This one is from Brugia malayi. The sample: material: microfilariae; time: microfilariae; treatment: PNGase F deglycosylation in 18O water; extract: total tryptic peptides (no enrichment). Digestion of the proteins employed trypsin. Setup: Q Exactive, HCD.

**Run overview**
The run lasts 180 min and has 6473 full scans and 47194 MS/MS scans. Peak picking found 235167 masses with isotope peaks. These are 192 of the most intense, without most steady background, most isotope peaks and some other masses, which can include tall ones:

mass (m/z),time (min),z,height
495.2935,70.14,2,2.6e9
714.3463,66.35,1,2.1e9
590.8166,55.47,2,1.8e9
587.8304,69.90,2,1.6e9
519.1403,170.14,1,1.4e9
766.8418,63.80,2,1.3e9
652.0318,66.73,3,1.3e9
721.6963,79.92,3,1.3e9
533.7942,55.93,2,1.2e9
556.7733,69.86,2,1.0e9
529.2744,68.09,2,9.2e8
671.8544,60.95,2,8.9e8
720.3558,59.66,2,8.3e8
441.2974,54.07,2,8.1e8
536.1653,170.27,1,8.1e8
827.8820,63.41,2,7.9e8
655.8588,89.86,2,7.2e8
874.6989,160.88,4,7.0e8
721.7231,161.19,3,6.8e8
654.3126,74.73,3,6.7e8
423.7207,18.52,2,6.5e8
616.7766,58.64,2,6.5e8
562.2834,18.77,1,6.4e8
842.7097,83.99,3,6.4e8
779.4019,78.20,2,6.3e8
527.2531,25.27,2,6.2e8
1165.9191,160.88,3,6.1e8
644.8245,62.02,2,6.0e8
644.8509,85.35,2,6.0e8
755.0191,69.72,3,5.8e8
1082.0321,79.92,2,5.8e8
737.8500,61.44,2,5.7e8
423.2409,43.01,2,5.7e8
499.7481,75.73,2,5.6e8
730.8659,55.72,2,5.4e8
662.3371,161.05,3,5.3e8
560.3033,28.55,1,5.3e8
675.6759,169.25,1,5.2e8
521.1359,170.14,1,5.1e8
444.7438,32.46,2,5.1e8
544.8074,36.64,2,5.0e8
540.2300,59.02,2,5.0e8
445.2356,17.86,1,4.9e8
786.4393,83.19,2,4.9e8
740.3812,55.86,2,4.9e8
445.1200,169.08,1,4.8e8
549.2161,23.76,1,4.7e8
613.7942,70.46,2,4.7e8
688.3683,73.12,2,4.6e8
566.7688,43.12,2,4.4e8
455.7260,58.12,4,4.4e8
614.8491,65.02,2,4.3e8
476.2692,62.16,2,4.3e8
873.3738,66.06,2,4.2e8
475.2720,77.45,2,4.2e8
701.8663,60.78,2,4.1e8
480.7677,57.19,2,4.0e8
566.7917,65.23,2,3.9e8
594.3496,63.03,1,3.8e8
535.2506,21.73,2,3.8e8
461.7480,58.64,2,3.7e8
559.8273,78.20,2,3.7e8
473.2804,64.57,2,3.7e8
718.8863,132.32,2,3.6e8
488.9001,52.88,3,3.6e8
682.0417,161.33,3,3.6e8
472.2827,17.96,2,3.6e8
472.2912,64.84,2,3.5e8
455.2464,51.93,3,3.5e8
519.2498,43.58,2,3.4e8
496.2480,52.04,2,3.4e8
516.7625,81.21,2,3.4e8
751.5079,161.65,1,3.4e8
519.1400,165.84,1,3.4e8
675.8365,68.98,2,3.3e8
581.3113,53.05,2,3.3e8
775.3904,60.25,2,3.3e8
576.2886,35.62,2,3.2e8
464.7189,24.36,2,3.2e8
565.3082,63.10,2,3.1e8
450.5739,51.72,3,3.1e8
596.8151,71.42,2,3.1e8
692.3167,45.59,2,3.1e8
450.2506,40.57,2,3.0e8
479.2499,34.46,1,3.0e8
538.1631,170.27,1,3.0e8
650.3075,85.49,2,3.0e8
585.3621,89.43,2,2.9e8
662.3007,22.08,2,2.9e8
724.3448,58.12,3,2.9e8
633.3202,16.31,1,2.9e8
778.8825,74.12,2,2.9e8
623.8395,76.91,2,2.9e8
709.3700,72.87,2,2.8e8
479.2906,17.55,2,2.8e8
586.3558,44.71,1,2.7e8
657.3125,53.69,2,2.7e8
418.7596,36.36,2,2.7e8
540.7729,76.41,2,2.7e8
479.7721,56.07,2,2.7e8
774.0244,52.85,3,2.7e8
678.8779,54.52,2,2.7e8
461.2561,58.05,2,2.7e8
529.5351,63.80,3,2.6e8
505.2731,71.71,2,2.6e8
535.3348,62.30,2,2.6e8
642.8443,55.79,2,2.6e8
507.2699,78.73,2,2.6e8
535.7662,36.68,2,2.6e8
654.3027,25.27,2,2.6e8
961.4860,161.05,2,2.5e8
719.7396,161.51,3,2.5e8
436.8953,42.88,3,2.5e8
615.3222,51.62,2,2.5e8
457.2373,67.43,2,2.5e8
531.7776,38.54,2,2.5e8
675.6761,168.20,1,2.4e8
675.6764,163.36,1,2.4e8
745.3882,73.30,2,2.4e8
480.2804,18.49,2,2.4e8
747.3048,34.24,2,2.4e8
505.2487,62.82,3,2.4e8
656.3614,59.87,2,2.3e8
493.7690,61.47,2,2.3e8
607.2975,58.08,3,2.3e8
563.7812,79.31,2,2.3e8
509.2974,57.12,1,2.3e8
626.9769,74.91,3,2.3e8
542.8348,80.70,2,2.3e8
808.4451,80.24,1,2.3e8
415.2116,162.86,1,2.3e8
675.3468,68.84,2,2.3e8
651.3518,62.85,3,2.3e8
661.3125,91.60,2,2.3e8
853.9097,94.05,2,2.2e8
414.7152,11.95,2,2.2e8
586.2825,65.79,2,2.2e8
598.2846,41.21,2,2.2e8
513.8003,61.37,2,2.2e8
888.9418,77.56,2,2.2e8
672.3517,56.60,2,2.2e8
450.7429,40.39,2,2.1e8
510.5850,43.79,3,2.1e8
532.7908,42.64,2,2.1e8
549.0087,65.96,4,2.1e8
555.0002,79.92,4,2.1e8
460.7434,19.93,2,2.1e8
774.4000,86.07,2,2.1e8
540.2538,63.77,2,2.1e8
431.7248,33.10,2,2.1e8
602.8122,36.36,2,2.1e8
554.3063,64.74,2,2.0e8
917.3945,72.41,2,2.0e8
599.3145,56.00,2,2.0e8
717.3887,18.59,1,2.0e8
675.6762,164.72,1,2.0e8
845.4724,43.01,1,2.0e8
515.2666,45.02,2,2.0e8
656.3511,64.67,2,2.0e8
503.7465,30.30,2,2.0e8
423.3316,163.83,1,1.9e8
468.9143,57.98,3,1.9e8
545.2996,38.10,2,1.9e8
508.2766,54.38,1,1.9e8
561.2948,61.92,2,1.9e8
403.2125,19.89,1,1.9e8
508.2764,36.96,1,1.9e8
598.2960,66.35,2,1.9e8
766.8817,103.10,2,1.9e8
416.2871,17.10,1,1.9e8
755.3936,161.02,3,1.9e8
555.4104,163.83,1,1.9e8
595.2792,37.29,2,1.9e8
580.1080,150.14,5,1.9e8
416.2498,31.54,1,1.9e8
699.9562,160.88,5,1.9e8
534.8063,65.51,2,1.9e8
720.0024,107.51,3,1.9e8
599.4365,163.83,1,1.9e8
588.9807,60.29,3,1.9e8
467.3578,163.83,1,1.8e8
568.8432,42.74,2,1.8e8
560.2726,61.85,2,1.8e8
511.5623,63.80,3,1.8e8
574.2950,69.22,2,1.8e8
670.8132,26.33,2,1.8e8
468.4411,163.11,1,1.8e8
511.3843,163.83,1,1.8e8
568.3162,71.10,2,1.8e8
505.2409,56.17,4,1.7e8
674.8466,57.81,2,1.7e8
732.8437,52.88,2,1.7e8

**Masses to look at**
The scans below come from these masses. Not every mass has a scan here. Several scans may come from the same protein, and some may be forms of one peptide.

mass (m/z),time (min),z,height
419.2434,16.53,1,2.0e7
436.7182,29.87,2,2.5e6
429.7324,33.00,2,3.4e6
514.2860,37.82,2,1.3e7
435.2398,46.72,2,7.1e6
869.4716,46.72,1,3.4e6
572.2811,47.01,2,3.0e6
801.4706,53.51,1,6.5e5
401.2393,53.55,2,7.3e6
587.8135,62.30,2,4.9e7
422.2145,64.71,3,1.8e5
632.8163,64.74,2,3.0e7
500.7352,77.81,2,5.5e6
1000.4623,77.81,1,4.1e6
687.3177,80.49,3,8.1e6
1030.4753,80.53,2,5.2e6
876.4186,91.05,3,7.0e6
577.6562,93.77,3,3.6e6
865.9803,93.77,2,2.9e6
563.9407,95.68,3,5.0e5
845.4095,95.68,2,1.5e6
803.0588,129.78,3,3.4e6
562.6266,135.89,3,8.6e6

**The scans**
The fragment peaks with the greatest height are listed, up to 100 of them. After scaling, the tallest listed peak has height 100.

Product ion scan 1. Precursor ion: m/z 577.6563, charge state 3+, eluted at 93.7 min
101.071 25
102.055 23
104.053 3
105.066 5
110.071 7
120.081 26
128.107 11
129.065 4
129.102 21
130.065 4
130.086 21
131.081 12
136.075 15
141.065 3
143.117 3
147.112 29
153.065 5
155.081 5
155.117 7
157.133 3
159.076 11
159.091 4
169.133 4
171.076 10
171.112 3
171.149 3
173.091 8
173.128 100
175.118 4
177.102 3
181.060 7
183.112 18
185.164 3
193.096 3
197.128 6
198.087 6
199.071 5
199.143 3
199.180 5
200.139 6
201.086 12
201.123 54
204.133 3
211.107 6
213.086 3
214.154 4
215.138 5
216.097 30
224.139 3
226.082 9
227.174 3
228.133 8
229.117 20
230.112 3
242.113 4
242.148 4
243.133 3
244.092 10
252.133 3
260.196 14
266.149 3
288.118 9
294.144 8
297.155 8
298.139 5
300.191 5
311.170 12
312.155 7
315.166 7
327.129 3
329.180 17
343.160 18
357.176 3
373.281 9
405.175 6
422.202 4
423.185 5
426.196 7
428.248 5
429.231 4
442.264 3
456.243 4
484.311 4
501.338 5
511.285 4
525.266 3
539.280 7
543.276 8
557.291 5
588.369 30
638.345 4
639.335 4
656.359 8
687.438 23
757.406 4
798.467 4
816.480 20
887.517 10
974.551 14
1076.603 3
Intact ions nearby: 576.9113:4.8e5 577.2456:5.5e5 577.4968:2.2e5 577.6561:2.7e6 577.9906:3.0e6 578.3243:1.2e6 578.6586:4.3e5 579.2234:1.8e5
Fragment annotation: y1 at 147.112; y2 at 260.196; y3 at 373.281; y4 at 501.338; y5 at 588.369; y6 at 687.438; y7 at 816.480; y8 at 887.517; y9 at 974.551; b2 at 201.123; b3 at 300.191; b4 at 429.231; b5 at 543.276; b6 at 656.359; b7 at 757.406; y1-H2O at 129.102; y1-NH3 at 130.086; y4-NH3 at 484.311; y7-H2O at 798.467; b2-H2O at 183.112; b5-H2O at 525.266; b6-H2O at 638.345; b6-NH3 at 639.335; a2 at 173.128; SA-CO internal at 131.081; SA-H2O internal at 141.065; SA internal at 159.076; VV-CO internal at 171.149; AE-CO internal at 173.091; LT-H2O internal at 197.128; SQ-H2O internal at 198.087; VV internal at 199.143; LI-CO internal at 199.180; NL-CO internal at 200.139; AE internal at 201.086; VE-H2O internal at 211.107; QL-CO internal at 214.154; LT internal at 215.138; SQ internal at 216.097; EN-H2O internal at 226.082; LI internal at 227.174; NL internal at 228.133; VE internal at 229.117; QL internal at 242.148; EN internal at 244.092; SAE internal at 288.118; VSQ-H2O internal at 297.155; NLT-H2O internal at 311.170; VSQ internal at 315.166; NLT internal at 329.180; VEN internal at 343.160; ENL internal at 357.176; VSQL internal at 428.248; SQLI internal at 442.264; VENL internal at 456.243; immonium Q at 101.071; immonium E at 102.055
Top candidate: TVVENLTSAEVSQLIK
Confidence in the match: 99%
From: Proteasome subunit alpha type (bma-pas-3, A0A0K0JRP3)

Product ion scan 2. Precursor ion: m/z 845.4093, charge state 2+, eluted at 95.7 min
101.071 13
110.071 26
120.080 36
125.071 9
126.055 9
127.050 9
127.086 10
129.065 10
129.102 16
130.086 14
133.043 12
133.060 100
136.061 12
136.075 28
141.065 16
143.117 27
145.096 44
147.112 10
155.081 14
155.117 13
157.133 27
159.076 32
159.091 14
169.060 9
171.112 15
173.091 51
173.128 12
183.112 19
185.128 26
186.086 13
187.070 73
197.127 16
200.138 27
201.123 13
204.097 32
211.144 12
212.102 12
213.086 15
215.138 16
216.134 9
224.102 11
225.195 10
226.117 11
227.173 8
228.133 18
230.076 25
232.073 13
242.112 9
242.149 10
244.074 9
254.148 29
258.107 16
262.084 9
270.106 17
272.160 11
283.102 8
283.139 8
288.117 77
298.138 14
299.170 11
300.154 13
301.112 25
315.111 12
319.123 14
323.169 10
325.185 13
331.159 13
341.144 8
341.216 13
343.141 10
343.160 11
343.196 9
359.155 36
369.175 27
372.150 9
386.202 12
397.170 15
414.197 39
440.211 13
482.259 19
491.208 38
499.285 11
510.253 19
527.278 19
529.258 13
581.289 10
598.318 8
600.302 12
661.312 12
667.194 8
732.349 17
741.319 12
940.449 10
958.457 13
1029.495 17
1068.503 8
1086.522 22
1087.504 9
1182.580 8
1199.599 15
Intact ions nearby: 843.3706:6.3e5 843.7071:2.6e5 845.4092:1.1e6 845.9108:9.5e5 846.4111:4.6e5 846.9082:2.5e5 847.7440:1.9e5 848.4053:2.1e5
Fragment annotation: y1 at 133.060; y2 at 204.097; y3 at 319.123; y5 at 491.208; y7 at 661.312; y8 at 732.349; b2 at 185.128; b3 at 300.154; b4 at 414.197; b5 at 527.278; b6 at 598.318; b9 at 958.457; b10 at 1029.495; b11 at 1086.522; b12 at 1199.599; y2-H2O at 186.086; y2-NH3 at 187.070; y3-H2O at 301.112; y4-H2O at 372.150; b4-NH3 at 397.170; b5-NH3 at 510.253; b6-NH3 at 581.289; b7-NH3 at 741.319; b9-H2O at 940.449; b11-H2O at 1068.503; b12-NH3 at 1182.580; a2 at 157.133; a3 at 272.160; a4 at 386.202; a5 at 499.285; VAG internal at 228.133; AGI internal at 242.149; ADA internal at 258.107; TAD-H2O internal at 270.106; TAD internal at 288.117; NIA internal at 299.170; VAGI internal at 341.216; DNI internal at 343.160; AGIT internal at 343.196; TADA internal at 359.155; immonium C(cam) at 133.043
Top candidate: LADNIAC(+57.02)TVAGITADAN
Confidence in the match: 99%
From: Proteasome subunit alpha type (bma-pas-3, A0A0K0JRP3)

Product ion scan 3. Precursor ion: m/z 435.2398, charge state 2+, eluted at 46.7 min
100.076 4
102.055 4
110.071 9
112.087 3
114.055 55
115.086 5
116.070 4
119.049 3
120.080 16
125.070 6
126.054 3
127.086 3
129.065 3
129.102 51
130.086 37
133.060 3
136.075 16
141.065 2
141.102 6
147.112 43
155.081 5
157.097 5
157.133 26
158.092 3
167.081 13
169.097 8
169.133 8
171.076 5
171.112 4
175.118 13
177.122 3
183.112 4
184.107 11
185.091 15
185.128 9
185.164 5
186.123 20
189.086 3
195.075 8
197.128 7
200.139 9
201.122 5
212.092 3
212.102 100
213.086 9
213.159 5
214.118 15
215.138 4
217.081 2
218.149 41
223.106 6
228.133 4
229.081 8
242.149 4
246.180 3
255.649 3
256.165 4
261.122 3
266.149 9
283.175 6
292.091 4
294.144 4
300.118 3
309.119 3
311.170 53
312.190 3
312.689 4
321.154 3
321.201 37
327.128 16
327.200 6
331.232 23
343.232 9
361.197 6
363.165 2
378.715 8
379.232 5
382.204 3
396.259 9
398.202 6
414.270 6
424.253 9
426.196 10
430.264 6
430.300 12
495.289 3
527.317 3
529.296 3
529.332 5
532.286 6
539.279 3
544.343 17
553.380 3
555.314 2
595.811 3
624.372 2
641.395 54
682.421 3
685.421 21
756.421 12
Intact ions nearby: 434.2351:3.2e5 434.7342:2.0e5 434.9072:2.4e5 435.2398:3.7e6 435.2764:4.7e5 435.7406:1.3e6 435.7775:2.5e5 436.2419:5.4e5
Fragment annotation: y1 at 147.112; y2 at 218.149; y3 at 331.232; y4 at 430.300; y5 at 544.343; y6 at 641.395; y6²⁺ at 321.201; y7 at 756.421; y7²⁺ at 378.715; b1 at 114.055; b2 at 229.081; y1-H2O at 129.102; y1-NH3 at 130.086; y2-H2O at 200.139; y2-NH3 at 201.122; y5-NH3 at 527.317; y6-NH3 at 624.372; y6-NH3²⁺ at 312.689; PNV internal at 311.170; DPN internal at 327.128; NVI internal at 327.200; PNVI internal at 424.253; DPNV internal at 426.196; PNVIA internal at 495.289
Top candidate: (+42.01)-ADPNVIAK
Confidence in the match: 99%
From: arginine kinase (Bm4166, A0A0H5S497)

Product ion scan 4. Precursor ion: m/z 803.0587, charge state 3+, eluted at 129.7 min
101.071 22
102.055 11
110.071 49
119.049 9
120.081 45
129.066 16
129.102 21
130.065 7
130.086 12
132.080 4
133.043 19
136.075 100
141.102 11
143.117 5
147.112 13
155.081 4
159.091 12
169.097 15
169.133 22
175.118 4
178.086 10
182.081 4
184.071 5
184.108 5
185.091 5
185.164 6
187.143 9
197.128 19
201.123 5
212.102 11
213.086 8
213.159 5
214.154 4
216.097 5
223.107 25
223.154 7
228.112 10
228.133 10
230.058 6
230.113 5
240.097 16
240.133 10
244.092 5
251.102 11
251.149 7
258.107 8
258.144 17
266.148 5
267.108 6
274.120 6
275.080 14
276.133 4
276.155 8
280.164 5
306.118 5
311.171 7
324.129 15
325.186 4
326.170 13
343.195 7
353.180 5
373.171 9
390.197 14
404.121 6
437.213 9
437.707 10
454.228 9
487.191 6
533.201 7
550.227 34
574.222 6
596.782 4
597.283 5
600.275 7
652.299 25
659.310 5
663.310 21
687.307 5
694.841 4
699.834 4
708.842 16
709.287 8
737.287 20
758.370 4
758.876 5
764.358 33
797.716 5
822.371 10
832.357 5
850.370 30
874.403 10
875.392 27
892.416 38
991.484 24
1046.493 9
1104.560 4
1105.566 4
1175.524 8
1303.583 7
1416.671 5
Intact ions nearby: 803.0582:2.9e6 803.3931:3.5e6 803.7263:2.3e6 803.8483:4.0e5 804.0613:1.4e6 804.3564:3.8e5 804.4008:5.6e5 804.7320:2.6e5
Fragment annotation: y1 at 147.112; y2 at 276.155; y3 at 390.197; y4 at 550.227; y5 at 663.310; y6 at 764.358; y7 at 892.416; y8 at 991.484; y9 at 1104.560; b2 at 251.102; b6 at 737.287; b7 at 850.370; b9 at 1046.493; b10 at 1175.524; b11 at 1303.583; b11²⁺ at 652.299; b12 at 1416.671; b12²⁺ at 708.842; b13²⁺ at 758.370; y1-H2O at 129.102; y1-NH3 at 130.086; y2-H2O at 258.144; y3-NH3 at 373.171; y4-NH3 at 533.201; y7-H2O at 874.403; y7-NH3 at 875.392; y7-H2O²⁺ at 437.707; b7-H2O at 832.357; b12-H2O²⁺ at 699.834; a2 at 223.107; a6 at 709.287; a7 at 822.371; PV-CO internal at 169.133; LV-CO internal at 185.164; PV internal at 197.128; QT-H2O internal at 212.102; LV internal at 213.159; NE-CO internal at 216.097; HI-CO internal at 223.154; VQ internal at 228.133; QT internal at 230.113; EQ-H2O internal at 240.097; NE internal at 244.092; HI internal at 251.149; EQ internal at 258.107; EH internal at 267.108; LC(+57.02) internal at 274.120; C(+57.02)N internal at 275.080; GEH-H2O internal at 306.118; GEH internal at 324.129; QTL-H2O internal at 325.186; PVE internal at 326.170; QTL internal at 343.195; C(+57.02)NE internal at 404.121; GEHI internal at 437.213; PVEQ internal at 454.228; YGEH internal at 487.191; immonium Q at 101.071; immonium E at 102.055; immonium H at 110.071; immonium C(cam) at 133.043; immonium Y at 136.075; b13²⁺ 13C at 758.876; y9 13C at 1105.566
Top candidate: YSYGEHIPVEQLVQTLC(+57.02)NEK
Confidence in the match: 99%
From: Proteasome subunit alpha type (bma-pas-3, A0A0K0JRP3)

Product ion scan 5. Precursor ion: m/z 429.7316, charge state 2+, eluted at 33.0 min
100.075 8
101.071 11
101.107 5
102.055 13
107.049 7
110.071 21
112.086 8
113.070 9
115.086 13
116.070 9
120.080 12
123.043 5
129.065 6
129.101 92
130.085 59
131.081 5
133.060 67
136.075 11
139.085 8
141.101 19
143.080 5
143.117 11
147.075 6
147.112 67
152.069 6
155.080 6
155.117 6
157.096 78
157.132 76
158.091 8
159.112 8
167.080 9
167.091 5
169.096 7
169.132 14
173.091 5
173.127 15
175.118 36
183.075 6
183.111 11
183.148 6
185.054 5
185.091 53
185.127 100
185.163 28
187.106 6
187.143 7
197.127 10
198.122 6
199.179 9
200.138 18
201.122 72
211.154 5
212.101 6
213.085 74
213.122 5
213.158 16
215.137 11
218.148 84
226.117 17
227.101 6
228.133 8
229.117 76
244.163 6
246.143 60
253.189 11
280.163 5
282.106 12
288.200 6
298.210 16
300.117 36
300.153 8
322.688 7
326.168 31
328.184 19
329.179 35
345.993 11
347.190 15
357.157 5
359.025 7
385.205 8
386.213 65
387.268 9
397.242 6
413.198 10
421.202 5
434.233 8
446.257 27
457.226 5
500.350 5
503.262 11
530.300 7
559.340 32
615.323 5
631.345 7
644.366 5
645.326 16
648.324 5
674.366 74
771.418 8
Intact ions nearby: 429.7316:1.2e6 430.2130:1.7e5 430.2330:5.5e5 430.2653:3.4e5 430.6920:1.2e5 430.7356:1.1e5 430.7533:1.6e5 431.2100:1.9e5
Fragment annotation: y1 at 147.112; y2 at 218.148; y3 at 347.190; y4 at 446.257; y5 at 559.340; y6 at 674.366; y7 at 771.418; y7²⁺ at 386.213; b2 at 185.091; b3 at 300.117; b4 at 413.198; y1-H2O at 129.101; y1-NH3 at 130.085; y2-H2O at 200.138; y2-NH3 at 201.122; y3-H2O at 329.179; b2-H2O at 167.080; b3-H2O at 282.106; a2 at 157.096; a4 at 385.205; VEA internal at 300.153; PDL internal at 326.168; DLV internal at 328.184; DLVE internal at 457.226; immonium K at 101.107; immonium E at 102.055
Top candidate: SPDLVEAK
Confidence in the match: 99%
From: Proteasome subunit alpha type (bma-pas-3, A0A0K0JRP3)

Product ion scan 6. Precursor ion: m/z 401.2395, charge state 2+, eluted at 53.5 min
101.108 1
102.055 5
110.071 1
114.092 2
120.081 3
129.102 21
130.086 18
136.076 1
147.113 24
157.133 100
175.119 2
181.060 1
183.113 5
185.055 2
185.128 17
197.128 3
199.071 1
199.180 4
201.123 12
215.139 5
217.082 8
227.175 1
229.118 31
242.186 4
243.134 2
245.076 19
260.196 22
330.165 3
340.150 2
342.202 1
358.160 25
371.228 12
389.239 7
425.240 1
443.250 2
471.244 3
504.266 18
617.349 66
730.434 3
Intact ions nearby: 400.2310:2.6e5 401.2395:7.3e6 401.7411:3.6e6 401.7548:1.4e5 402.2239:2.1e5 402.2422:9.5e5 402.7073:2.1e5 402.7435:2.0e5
Fragment annotation: y1 at 147.113; y2 at 260.196; y3 at 389.239; y4 at 504.266; y5 at 617.349; y6 at 730.434; b2 at 185.128; y1-H2O at 129.102; y1-NH3 at 130.086; y2-H2O at 242.186; y3-H2O at 371.228; a2 at 157.133; II-CO internal at 199.180; ID-CO internal at 201.123; EL-CO internal at 215.139; DE-CO internal at 217.082; II internal at 227.175; ID internal at 229.118; EL internal at 243.134; DE internal at 245.076; IDE-H2O internal at 340.150; IID internal at 342.202; IDE internal at 358.160; IIDE internal at 471.244; immonium K at 101.108; immonium E at 102.055
Top candidate: AIIDELK
Confidence in the match: 95%
From: arginine kinase (Bm4166, A0A0H5S497)

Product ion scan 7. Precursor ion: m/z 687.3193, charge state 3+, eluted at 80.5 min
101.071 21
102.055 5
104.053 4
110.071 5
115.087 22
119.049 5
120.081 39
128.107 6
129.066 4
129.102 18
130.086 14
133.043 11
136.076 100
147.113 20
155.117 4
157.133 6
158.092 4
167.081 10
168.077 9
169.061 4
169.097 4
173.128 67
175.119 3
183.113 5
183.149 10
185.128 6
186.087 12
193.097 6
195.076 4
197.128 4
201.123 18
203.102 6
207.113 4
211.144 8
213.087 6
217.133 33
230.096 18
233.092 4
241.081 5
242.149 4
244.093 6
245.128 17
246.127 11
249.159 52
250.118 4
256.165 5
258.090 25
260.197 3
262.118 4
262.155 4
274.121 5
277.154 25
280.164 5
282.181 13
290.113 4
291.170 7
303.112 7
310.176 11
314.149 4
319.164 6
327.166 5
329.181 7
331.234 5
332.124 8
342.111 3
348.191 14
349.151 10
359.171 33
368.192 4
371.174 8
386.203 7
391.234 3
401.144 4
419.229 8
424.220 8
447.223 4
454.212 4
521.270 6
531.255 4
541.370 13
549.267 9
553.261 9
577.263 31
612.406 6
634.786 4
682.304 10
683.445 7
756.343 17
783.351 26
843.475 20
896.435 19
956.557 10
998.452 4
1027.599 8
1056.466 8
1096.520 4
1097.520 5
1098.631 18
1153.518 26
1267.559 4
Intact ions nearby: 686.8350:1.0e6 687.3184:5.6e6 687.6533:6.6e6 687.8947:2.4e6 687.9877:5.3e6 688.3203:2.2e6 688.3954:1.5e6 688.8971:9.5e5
Fragment annotation: y1 at 147.113; y2 at 310.176; y3 at 424.220; y4 at 553.261; y5 at 682.304; y6 at 783.351; y7 at 896.435; y8 at 1056.466; y9 at 1153.518; y9²⁺ at 577.263; y10 at 1267.559; y12²⁺ at 756.343; b2 at 201.123; b3 at 329.181; b4 at 386.203; b5 at 549.267; y1-H2O at 129.102; y1-NH3 at 130.086; b2-H2O at 183.113; b4-H2O at 368.192; b5-H2O at 531.255; a2 at 173.128; a5 at 521.270; QGY internal at 349.151; PFN internal at 359.171; PC(+57.02)L internal at 371.174; immonium Q at 101.071; immonium E at 102.055; immonium F at 120.081; immonium C(cam) at 133.043; immonium Y at 136.076
Top candidate: SLQGYPFNPC(+57.02)LTEENYK
Confidence in the match: 99%
From: arginine kinase (Bm4166, A0A0H5S497)

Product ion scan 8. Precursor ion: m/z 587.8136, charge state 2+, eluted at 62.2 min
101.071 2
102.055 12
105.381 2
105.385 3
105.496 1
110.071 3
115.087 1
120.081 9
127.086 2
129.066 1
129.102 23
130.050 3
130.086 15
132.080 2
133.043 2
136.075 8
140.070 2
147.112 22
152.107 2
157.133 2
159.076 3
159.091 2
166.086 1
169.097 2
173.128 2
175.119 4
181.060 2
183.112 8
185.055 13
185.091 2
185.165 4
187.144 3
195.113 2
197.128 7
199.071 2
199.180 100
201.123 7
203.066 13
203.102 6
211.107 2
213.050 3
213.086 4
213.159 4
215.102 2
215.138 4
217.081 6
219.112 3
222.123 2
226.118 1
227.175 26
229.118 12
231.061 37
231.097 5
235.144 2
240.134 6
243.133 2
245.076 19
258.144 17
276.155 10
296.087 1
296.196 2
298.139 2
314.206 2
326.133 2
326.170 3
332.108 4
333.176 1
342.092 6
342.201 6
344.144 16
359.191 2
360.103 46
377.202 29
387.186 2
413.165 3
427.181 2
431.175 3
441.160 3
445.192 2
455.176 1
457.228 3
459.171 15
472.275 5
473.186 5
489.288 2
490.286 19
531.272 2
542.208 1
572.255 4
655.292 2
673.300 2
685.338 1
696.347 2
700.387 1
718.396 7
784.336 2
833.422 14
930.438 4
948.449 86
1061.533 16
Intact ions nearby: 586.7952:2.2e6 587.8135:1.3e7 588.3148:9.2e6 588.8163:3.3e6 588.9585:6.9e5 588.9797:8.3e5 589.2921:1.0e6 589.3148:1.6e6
Fragment annotation: y1 at 147.112; y2 at 276.155; y3 at 377.202; y4 at 490.286; y6 at 718.396; y7 at 833.422; y8 at 948.449; y9 at 1061.533; y9²⁺ at 531.272; b2 at 227.175; b3 at 342.201; b4 at 457.228; b6 at 685.338; y1-H2O at 129.102; y1-NH3 at 130.086; y2-H2O at 258.144; y3-H2O at 359.191; y4-H2O at 472.275; y6-H2O at 700.387; y8-H2O at 930.438; a2 at 199.180; a3 at 314.206; VL-CO internal at 185.165; LT-CO internal at 187.144; LT-H2O internal at 197.128; LD-CO internal at 201.123; DD-CO internal at 203.066; TE-CO internal at 203.102; TE-H2O internal at 213.086; VL internal at 213.159; LT internal at 215.138; DE-CO internal at 217.081; LD internal at 229.118; DD internal at 231.061; TE internal at 231.097; DE internal at 245.076; DDE-H2O internal at 342.092; LDD internal at 344.144; DDE internal at 360.103; DDEV internal at 459.171; LDDE internal at 473.186; immonium E at 102.055
Top candidate: LLDDEVLTEK
Confidence in the match: 99%
From: Proteasome subunit alpha type (bma-pas-3, A0A0K0JRP3)

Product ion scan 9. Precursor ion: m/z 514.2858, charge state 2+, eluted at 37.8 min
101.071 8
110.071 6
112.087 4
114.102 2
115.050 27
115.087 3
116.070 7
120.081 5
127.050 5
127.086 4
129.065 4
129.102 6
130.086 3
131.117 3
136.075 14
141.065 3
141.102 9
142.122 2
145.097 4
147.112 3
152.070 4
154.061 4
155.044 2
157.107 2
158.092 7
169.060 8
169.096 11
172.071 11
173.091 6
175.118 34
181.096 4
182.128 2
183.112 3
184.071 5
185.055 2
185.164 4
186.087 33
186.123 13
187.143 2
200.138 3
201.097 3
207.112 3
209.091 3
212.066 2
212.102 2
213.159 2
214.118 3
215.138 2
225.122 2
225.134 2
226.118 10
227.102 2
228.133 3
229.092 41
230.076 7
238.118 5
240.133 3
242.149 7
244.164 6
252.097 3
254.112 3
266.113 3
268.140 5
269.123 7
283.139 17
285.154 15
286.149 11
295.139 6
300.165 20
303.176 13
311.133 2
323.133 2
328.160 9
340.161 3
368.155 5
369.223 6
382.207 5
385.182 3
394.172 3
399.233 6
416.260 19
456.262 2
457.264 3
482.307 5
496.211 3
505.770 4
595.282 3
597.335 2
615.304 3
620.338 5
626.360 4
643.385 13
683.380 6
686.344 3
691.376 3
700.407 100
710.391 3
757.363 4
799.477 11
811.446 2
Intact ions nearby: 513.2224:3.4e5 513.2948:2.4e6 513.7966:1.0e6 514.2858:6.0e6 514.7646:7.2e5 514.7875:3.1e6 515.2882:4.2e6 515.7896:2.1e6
Fragment annotation: y1 at 175.118; y2 at 303.176; y3 at 416.260; y5 at 643.385; y6 at 700.407; y7 at 799.477; y8²⁺ at 457.264; b2 at 115.050; b3 at 229.092; b4 at 328.160; b5 at 385.182; y1-H2O at 157.107; y1-NH3 at 158.092; y2-NH3 at 286.149; y3-NH3 at 399.233; y5-NH3 at 626.360; y6-NH3 at 683.380; b3-NH3 at 212.066; b4-NH3 at 311.133; b5-NH3 at 368.155; b6-NH3 at 496.211; b7-NH3 at 595.282; a3 at 201.097; a4 at 300.165; parent-NH3²⁺ at 505.770; GN internal at 172.071; VL-CO internal at 185.164; GQ internal at 186.087; NV-CO internal at 186.123; QV-CO internal at 200.138; VL internal at 213.159; NV internal at 214.118; QV internal at 228.133; LQ internal at 242.149; VGQ internal at 285.154; immonium Q at 101.071; immonium R-NH3 at 112.087
Top candidate: GGNVGQVLQR
Confidence in the match: 99%
From: arginine kinase (Bm4166, A0A0H5S497)

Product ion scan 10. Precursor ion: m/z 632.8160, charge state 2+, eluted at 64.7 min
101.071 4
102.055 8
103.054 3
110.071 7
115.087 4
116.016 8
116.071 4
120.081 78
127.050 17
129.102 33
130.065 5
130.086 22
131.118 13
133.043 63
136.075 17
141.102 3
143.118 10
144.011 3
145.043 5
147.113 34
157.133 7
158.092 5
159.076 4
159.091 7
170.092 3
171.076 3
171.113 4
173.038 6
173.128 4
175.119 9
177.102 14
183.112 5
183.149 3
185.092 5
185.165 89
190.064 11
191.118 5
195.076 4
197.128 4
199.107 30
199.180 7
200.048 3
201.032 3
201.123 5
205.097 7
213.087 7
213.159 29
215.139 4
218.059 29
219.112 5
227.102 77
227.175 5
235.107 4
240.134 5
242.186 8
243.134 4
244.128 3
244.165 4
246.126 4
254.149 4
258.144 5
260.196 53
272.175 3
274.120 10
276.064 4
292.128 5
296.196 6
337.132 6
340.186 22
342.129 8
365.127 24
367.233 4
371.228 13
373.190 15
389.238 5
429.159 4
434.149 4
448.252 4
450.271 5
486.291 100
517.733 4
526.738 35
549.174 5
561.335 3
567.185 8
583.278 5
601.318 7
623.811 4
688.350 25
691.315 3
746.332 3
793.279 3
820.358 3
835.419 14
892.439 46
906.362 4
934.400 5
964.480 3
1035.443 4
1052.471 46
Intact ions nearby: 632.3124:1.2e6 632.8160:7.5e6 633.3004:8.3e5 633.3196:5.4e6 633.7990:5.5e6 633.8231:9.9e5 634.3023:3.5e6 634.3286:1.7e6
Fragment annotation: y1 at 147.113; y2 at 260.196; y3 at 389.238; y4 at 486.291; y5 at 601.318; y6 at 688.350; y7 at 835.419; y8 at 892.439; y9 at 1052.471; y9²⁺ at 526.738; y10²⁺ at 583.278; b2 at 213.159; b3 at 373.190; y1-H2O at 129.102; y1-NH3 at 130.086; y2-H2O at 242.186; y3-H2O at 371.228; y9-NH3 at 1035.443; y9-H2O²⁺ at 517.733; a2 at 185.165; parent-H2O²⁺ at 623.811; GF-CO internal at 177.102; DP-CO internal at 185.092; C(+57.02)G-CO internal at 190.064; PE-CO internal at 199.107; GF internal at 205.097; DP internal at 213.087; EL-CO internal at 215.139; C(+57.02)G internal at 218.059; PE internal at 227.102; FS internal at 235.107; EL internal at 243.134; LC(+57.02)-CO internal at 246.126; LC(+57.02) internal at 274.120; GFS internal at 292.128; PEL internal at 340.186; DPE internal at 342.129; C(+57.02)GF internal at 365.127; SDPE internal at 429.159; immonium E at 102.055; immonium F at 120.081; immonium C(cam) at 133.043
Top candidate: VLC(+57.02)GFSDPELK
Confidence in the match: 99%
From: arginine kinase (Bm4166, A0A0H5S497)

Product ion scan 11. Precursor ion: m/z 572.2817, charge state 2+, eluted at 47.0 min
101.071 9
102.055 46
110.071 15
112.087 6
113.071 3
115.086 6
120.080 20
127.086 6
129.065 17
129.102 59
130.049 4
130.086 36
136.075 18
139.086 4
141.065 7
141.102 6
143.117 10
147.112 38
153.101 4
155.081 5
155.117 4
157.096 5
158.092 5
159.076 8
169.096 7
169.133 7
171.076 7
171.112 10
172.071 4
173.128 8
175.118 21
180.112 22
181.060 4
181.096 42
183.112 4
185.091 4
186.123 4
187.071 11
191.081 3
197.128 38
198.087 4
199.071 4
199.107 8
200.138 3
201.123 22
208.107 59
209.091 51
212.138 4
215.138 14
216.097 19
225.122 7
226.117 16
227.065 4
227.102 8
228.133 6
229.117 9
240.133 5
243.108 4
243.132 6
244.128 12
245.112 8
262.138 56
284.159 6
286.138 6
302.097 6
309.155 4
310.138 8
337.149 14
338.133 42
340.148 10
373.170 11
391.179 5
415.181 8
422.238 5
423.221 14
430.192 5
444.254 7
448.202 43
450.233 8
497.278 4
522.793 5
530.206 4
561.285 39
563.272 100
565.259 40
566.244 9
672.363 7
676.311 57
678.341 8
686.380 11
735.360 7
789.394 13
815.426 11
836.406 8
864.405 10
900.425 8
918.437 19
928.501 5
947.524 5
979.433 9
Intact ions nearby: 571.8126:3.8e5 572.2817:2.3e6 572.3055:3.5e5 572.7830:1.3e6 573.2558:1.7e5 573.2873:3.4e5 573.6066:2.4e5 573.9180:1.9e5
Fragment annotation: y1 at 147.112; y2 at 262.138; y3 at 391.179; y4 at 448.202; y5 at 561.285; y6 at 676.311; y7 at 789.394; y8 at 918.437; b2 at 226.117; y1-H2O at 129.102; y1-NH3 at 130.086; y2-H2O at 244.128; y2-NH3 at 245.112; y3-H2O at 373.170; y4-H2O at 430.192; y8-H2O at 900.425; b2-H2O at 208.107; b2-NH3 at 209.091; b3-H2O at 337.149; b3-NH3 at 338.133; b4-H2O at 450.233; b5-H2O at 565.259; b5-NH3 at 566.244; b6-H2O at 678.341; b7-H2O at 735.360; b8-H2O at 864.405; b9-H2O at 979.433; a1 at 101.071; parent-H2O²⁺ at 563.272; LG-CO internal at 143.117; GE-CO internal at 159.076; LG internal at 171.112; GE internal at 187.071; PE-CO internal at 199.107; ID-CO internal at 201.123; EI-CO internal at 215.138; EI-H2O internal at 225.122; PE internal at 227.102; ID internal at 229.117; EI internal at 243.132; DLG internal at 286.138; GED internal at 302.097; DLGE internal at 415.181; immonium E at 102.055
Top candidate: QPEIDLGEDK
Confidence in the match: 99%
From: arginine kinase (Bm4166, A0A0H5S497)

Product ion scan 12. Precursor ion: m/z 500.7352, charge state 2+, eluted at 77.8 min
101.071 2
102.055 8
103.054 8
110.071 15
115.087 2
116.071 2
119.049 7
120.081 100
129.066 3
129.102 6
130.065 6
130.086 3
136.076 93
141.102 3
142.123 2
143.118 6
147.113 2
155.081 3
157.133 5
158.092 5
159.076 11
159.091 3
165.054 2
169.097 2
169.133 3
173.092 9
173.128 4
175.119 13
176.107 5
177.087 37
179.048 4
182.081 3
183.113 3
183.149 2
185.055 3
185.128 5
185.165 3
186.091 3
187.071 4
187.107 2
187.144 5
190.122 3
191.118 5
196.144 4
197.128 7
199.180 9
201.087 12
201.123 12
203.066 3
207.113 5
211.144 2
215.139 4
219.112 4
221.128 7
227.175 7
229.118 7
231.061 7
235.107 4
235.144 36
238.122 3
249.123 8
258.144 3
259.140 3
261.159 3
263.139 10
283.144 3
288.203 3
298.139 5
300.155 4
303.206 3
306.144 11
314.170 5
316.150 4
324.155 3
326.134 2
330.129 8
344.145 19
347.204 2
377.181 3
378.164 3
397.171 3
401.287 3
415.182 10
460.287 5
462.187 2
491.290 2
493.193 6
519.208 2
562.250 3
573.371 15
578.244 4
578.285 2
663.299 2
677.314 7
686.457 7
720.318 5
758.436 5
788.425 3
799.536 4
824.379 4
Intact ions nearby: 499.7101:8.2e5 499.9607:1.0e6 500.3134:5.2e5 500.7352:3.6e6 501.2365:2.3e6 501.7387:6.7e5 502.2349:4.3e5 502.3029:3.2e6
Fragment annotation: y2 at 177.087; y3 at 324.155; b2 at 263.139; b3 at 378.164; b4 at 493.193; b6 at 677.314; b7 at 824.379; y2-H2O at 159.076; y3-H2O at 306.144; y4-H2O at 377.181; y7-H2O at 720.318; a2 at 235.144; LA-CO internal at 157.133; LA internal at 185.128; AF-CO internal at 191.118; DL-CO internal at 201.123; DD-CO internal at 203.066; AF internal at 219.112; FT-CO internal at 221.128; DL internal at 229.118; DD internal at 231.061; FT internal at 249.123; DLA internal at 300.155; VDD internal at 330.129; DDL internal at 344.145; DDLA internal at 415.182; immonium F at 120.081; immonium Y at 136.076
Top candidate: YVDDLAFTG
Confidence in the match: 95%
From: Complex III subunit 9 (Bm1061, A0A0K0INV2)

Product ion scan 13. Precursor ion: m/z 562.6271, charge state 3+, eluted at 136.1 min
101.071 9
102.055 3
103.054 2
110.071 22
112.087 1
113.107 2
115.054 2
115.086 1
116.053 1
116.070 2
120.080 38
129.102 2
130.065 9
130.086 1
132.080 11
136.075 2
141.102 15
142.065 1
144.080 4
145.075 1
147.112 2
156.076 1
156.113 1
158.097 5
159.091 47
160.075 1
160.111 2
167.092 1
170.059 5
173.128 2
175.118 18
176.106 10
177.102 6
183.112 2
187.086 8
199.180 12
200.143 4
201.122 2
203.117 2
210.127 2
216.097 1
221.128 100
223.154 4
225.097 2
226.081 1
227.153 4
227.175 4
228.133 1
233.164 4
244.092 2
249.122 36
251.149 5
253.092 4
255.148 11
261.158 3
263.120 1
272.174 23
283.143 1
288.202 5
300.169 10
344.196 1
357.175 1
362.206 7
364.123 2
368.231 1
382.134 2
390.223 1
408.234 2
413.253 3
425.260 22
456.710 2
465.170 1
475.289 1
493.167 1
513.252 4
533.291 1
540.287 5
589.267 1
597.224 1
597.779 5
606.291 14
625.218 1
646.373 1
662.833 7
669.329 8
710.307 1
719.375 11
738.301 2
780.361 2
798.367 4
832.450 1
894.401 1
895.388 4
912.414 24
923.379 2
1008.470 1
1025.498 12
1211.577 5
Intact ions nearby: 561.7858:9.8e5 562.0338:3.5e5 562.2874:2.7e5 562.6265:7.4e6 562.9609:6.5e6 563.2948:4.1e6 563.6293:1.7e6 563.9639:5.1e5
Fragment annotation: y1 at 175.118; y2 at 288.202; y3 at 425.260; y4 at 540.287; y5 at 669.329; y6 at 798.367; y7 at 912.414; y7²⁺ at 456.710; y8 at 1025.498; y8²⁺ at 513.252; y9 at 1211.577; y9²⁺ at 606.291; y10²⁺ at 662.833; y11²⁺ at 719.375; b2 at 249.122; b3 at 362.206; b4 at 475.289; y3-NH3 at 408.234; y6-H2O at 780.361; y7-H2O at 894.401; y7-NH3 at 895.388; y8-NH3 at 1008.470; y9-NH3²⁺ at 597.779; b3-H2O at 344.196; a2 at 221.128; LI-CO internal at 199.180; NE-CO internal at 216.097; HL-CO internal at 223.154; DH-CO internal at 225.097; NE-H2O internal at 226.081; LI internal at 227.175; IN internal at 228.133; FL-CO internal at 233.164; NE internal at 244.092; HL internal at 251.149; DH internal at 253.092; FL internal at 261.158; IW-CO internal at 272.174; IW internal at 300.169; INE internal at 357.175; EDH-H2O internal at 364.123; EDH internal at 382.134; LIW internal at 413.253; immonium E at 102.055; immonium H at 110.071; immonium R-NH3 at 112.087; immonium F at 120.080; immonium W at 159.091
Top candidate: TFLIWINEEDHLR
Confidence in the match: 99%
From: arginine kinase (Bm4166, A0A0H5S497)

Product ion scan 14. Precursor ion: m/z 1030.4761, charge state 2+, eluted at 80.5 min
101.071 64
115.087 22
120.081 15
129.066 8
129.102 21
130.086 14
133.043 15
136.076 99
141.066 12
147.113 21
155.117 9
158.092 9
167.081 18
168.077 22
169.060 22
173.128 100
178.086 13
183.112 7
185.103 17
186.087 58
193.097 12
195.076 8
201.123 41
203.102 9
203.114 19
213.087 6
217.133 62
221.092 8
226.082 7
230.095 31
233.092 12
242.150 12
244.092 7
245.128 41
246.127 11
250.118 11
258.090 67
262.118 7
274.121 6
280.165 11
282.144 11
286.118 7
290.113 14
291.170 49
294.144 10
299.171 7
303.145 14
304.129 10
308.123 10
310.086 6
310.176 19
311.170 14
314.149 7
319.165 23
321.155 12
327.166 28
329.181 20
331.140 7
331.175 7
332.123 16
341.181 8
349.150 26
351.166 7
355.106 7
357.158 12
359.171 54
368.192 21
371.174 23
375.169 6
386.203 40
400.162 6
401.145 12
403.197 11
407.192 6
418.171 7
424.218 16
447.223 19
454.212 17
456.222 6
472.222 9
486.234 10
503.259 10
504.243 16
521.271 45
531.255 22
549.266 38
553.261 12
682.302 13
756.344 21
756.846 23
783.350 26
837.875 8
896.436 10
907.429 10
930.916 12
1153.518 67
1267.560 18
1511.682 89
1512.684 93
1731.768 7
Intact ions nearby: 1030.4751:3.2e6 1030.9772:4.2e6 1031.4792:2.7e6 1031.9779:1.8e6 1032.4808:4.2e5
Same neutral mass as scan 7, in a different charge state and at about the same time. The peaks in common include that scan's y3, y4, y5, y6, y7, y9, y10 and y12²⁺.
Fragment annotation: y1 at 147.113; y2 at 310.176; y3 at 424.218; y4 at 553.261; y5 at 682.302; y6 at 783.350; y7 at 896.436; y9 at 1153.518; y10 at 1267.560; y12 at 1511.682; y12²⁺ at 756.344; y13²⁺ at 837.875; y14 at 1731.768; b2 at 201.123; b3 at 329.181; b4 at 386.203; b5 at 549.266; b8 at 907.429; y1-H2O at 129.102; y1-NH3 at 130.086; y3-NH3 at 407.192; b2-H2O at 183.112; b3-H2O at 311.170; b4-H2O at 368.192; b5-H2O at 531.255; a2 at 173.128; a5 at 521.271; LQG internal at 299.171; QGY internal at 349.150; C(+57.02)LT-H2O internal at 357.158; PFN internal at 359.171; PC(+57.02)L internal at 371.174; C(+57.02)LT internal at 375.169; PFNP internal at 456.222; PC(+57.02)LT internal at 472.222; immonium Q at 101.071; immonium F at 120.081; immonium C(cam) at 133.043; immonium Y at 136.076; y12²⁺ 13C at 756.846; y12 13C at 1512.684
Top candidate: SLQGYPFNPC(+57.02)LTEENYK
Confidence in the match: 99%
From: arginine kinase (Bm4166, A0A0H5S497)

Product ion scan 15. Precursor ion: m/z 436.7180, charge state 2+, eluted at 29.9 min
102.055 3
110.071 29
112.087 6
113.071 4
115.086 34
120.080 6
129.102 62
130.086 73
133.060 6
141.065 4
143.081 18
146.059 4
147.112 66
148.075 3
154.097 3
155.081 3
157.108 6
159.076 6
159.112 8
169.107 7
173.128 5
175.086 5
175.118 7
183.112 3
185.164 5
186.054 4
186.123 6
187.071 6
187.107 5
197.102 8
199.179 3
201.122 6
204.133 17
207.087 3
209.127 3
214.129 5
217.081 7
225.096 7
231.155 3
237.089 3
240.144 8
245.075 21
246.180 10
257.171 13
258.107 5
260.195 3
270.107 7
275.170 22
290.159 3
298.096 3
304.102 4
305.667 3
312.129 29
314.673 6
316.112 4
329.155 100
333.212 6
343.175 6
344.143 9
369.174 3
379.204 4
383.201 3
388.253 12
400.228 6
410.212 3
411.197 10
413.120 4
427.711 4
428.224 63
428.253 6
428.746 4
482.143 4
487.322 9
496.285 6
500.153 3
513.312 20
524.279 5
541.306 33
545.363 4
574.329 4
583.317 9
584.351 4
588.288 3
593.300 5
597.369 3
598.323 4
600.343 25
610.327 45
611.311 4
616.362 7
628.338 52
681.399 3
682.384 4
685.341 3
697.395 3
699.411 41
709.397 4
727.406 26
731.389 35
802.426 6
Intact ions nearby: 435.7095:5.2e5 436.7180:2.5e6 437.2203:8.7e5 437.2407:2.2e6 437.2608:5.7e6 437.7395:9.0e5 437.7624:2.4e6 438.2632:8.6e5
Fragment annotation: y1 at 147.112; y2 at 260.195; y5 at 597.369; y6²⁺ at 379.204; b3 at 413.120; b4 at 500.153; y1-H2O at 129.102; y1-NH3 at 130.086; b4-H2O at 482.143; parent-H2O²⁺ at 427.711; immonium H at 110.071
Top candidate: DC(+57.02)HSLLK
Confidence in the match: 98%
From: arginine kinase (Bm4166, A0A0H5S497)
Likely co-fragmented peptide: RGDVISVK, 2+, precursor 437.26. Ions: b2 at 214.129; y2 at 246.180; b3 at 329.155; y3 at 333.212; b4 at 428.224; b5 at 541.306; y5 at 545.363; b6 at 628.338; b7 at 727.406

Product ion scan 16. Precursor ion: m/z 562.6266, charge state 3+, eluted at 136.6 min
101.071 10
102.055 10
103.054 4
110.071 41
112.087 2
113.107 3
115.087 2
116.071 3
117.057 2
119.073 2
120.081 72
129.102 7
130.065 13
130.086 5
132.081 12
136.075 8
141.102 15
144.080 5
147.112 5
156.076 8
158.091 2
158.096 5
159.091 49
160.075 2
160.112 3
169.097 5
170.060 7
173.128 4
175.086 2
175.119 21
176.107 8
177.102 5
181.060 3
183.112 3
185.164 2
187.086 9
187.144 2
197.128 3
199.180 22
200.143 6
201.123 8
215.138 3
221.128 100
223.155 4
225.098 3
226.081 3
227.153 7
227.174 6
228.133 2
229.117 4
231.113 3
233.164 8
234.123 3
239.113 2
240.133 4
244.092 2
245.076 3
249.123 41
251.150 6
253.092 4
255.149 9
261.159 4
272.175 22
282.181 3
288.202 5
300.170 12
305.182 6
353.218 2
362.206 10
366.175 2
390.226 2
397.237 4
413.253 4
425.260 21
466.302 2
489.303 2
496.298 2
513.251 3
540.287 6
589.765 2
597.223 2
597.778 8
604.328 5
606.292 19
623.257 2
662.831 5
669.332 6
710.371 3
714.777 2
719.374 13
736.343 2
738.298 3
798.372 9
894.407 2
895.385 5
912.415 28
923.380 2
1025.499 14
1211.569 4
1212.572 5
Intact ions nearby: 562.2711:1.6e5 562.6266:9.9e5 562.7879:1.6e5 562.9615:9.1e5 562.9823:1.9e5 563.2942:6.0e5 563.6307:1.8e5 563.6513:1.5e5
The same precursor as scan 13. Recurring here: scan 13's y6, y7, y8, y8²⁺, y9, y9²⁺, y10²⁺ and y11²⁺.
Fragment annotation: y1 at 175.119; y2 at 288.202; y3 at 425.260; y4 at 540.287; y5 at 669.332; y6 at 798.372; y7 at 912.415; y8 at 1025.499; y8²⁺ at 513.251; y9 at 1211.569; y9²⁺ at 606.292; y10²⁺ at 662.831; y11²⁺ at 719.374; b2 at 249.123; b3 at 362.206; y1-NH3 at 158.091; y7-H2O at 894.407; y7-NH3 at 895.385; y9-NH3²⁺ at 597.778; y11-H2O²⁺ at 710.371; b2-H2O at 231.113; a2 at 221.128; LI-CO internal at 199.180; HL-CO internal at 223.155; DH-CO internal at 225.098; NE-H2O internal at 226.081; LI internal at 227.174; IN internal at 228.133; FL-CO internal at 233.164; NE internal at 244.092; ED internal at 245.076; HL internal at 251.150; DH internal at 253.092; FL internal at 261.159; IW-CO internal at 272.175; IW internal at 300.170; DHL internal at 366.175; LIW internal at 413.253; immonium E at 102.055; immonium H at 110.071; immonium R-NH3 at 112.087; immonium F at 120.081; immonium W at 159.091; y9 13C at 1212.572
Top candidate: TFLIWINEEDHLR
Confidence in the match: 99%
From: arginine kinase (Bm4166, A0A0H5S497)

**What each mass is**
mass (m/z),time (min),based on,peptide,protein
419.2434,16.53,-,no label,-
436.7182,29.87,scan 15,DC(+57.02)HSLLK,arginine kinase (A0A0H5S497)
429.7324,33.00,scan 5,SPDLVEAK,bma-pas-3
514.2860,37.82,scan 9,GGNVGQVLQR,arginine kinase (A0A0H5S497)
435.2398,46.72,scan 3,(+42.01)-ADPNVIAK,arginine kinase (A0A0H5S497)
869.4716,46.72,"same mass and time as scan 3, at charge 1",(+42.01)-ADPNVIAK,arginine kinase (A0A0H5S497)
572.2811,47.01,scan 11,QPEIDLGEDK,arginine kinase (A0A0H5S497)
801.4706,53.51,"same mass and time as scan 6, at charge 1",AIIDELK,arginine kinase (A0A0H5S497)
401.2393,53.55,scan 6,AIIDELK,arginine kinase (A0A0H5S497)
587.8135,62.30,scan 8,LLDDEVLTEK,bma-pas-3
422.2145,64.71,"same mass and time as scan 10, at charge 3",VLC(+57.02)GFSDPELK,arginine kinase (A0A0H5S497)
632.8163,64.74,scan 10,VLC(+57.02)GFSDPELK,arginine kinase (A0A0H5S497)
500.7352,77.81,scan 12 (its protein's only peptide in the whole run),YVDDLAFTG,Complex III subunit 9 (A0A0K0INV2) (rests on one peptide)
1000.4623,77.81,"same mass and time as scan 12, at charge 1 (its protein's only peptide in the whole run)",YVDDLAFTG,Complex III subunit 9 (A0A0K0INV2) (rests on one peptide)
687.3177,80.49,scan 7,SLQGYPFNPC(+57.02)LTEENYK,arginine kinase (A0A0H5S497)
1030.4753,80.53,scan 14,SLQGYPFNPC(+57.02)LTEENYK,arginine kinase (A0A0H5S497)
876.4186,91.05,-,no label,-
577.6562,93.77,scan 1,TVVENLTSAEVSQLIK,bma-pas-3
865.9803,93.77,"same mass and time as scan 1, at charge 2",TVVENLTSAEVSQLIK,bma-pas-3
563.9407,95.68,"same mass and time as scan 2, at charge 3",LADNIAC(+57.02)TVAGITADAN,bma-pas-3
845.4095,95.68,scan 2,LADNIAC(+57.02)TVAGITADAN,bma-pas-3
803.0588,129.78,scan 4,YSYGEHIPVEQLVQTLC(+57.02)NEK,bma-pas-3
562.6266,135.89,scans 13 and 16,TFLIWINEEDHLR,arginine kinase (A0A0H5S497)

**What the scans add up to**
- Scans 1, 2, 4, 5 and 8: 5 peptides of Proteasome subunit alpha type (bma-pas-3, A0A0K0JRP3). These scans cover residues 55-64, 68-84, 99-118, 181-188 and 220-235 of its 250 residues.
- Scans 3, 6, 7, 9, 10, 11, 13, 14, 15 and 16: 8 peptides of arginine kinase (Bm4166, A0A0H5S497). These scans cover residues 10-17, 30-36, 42-48, 107-116, 140-156, 165-175, 228-240 and 247-256 of its 366 residues.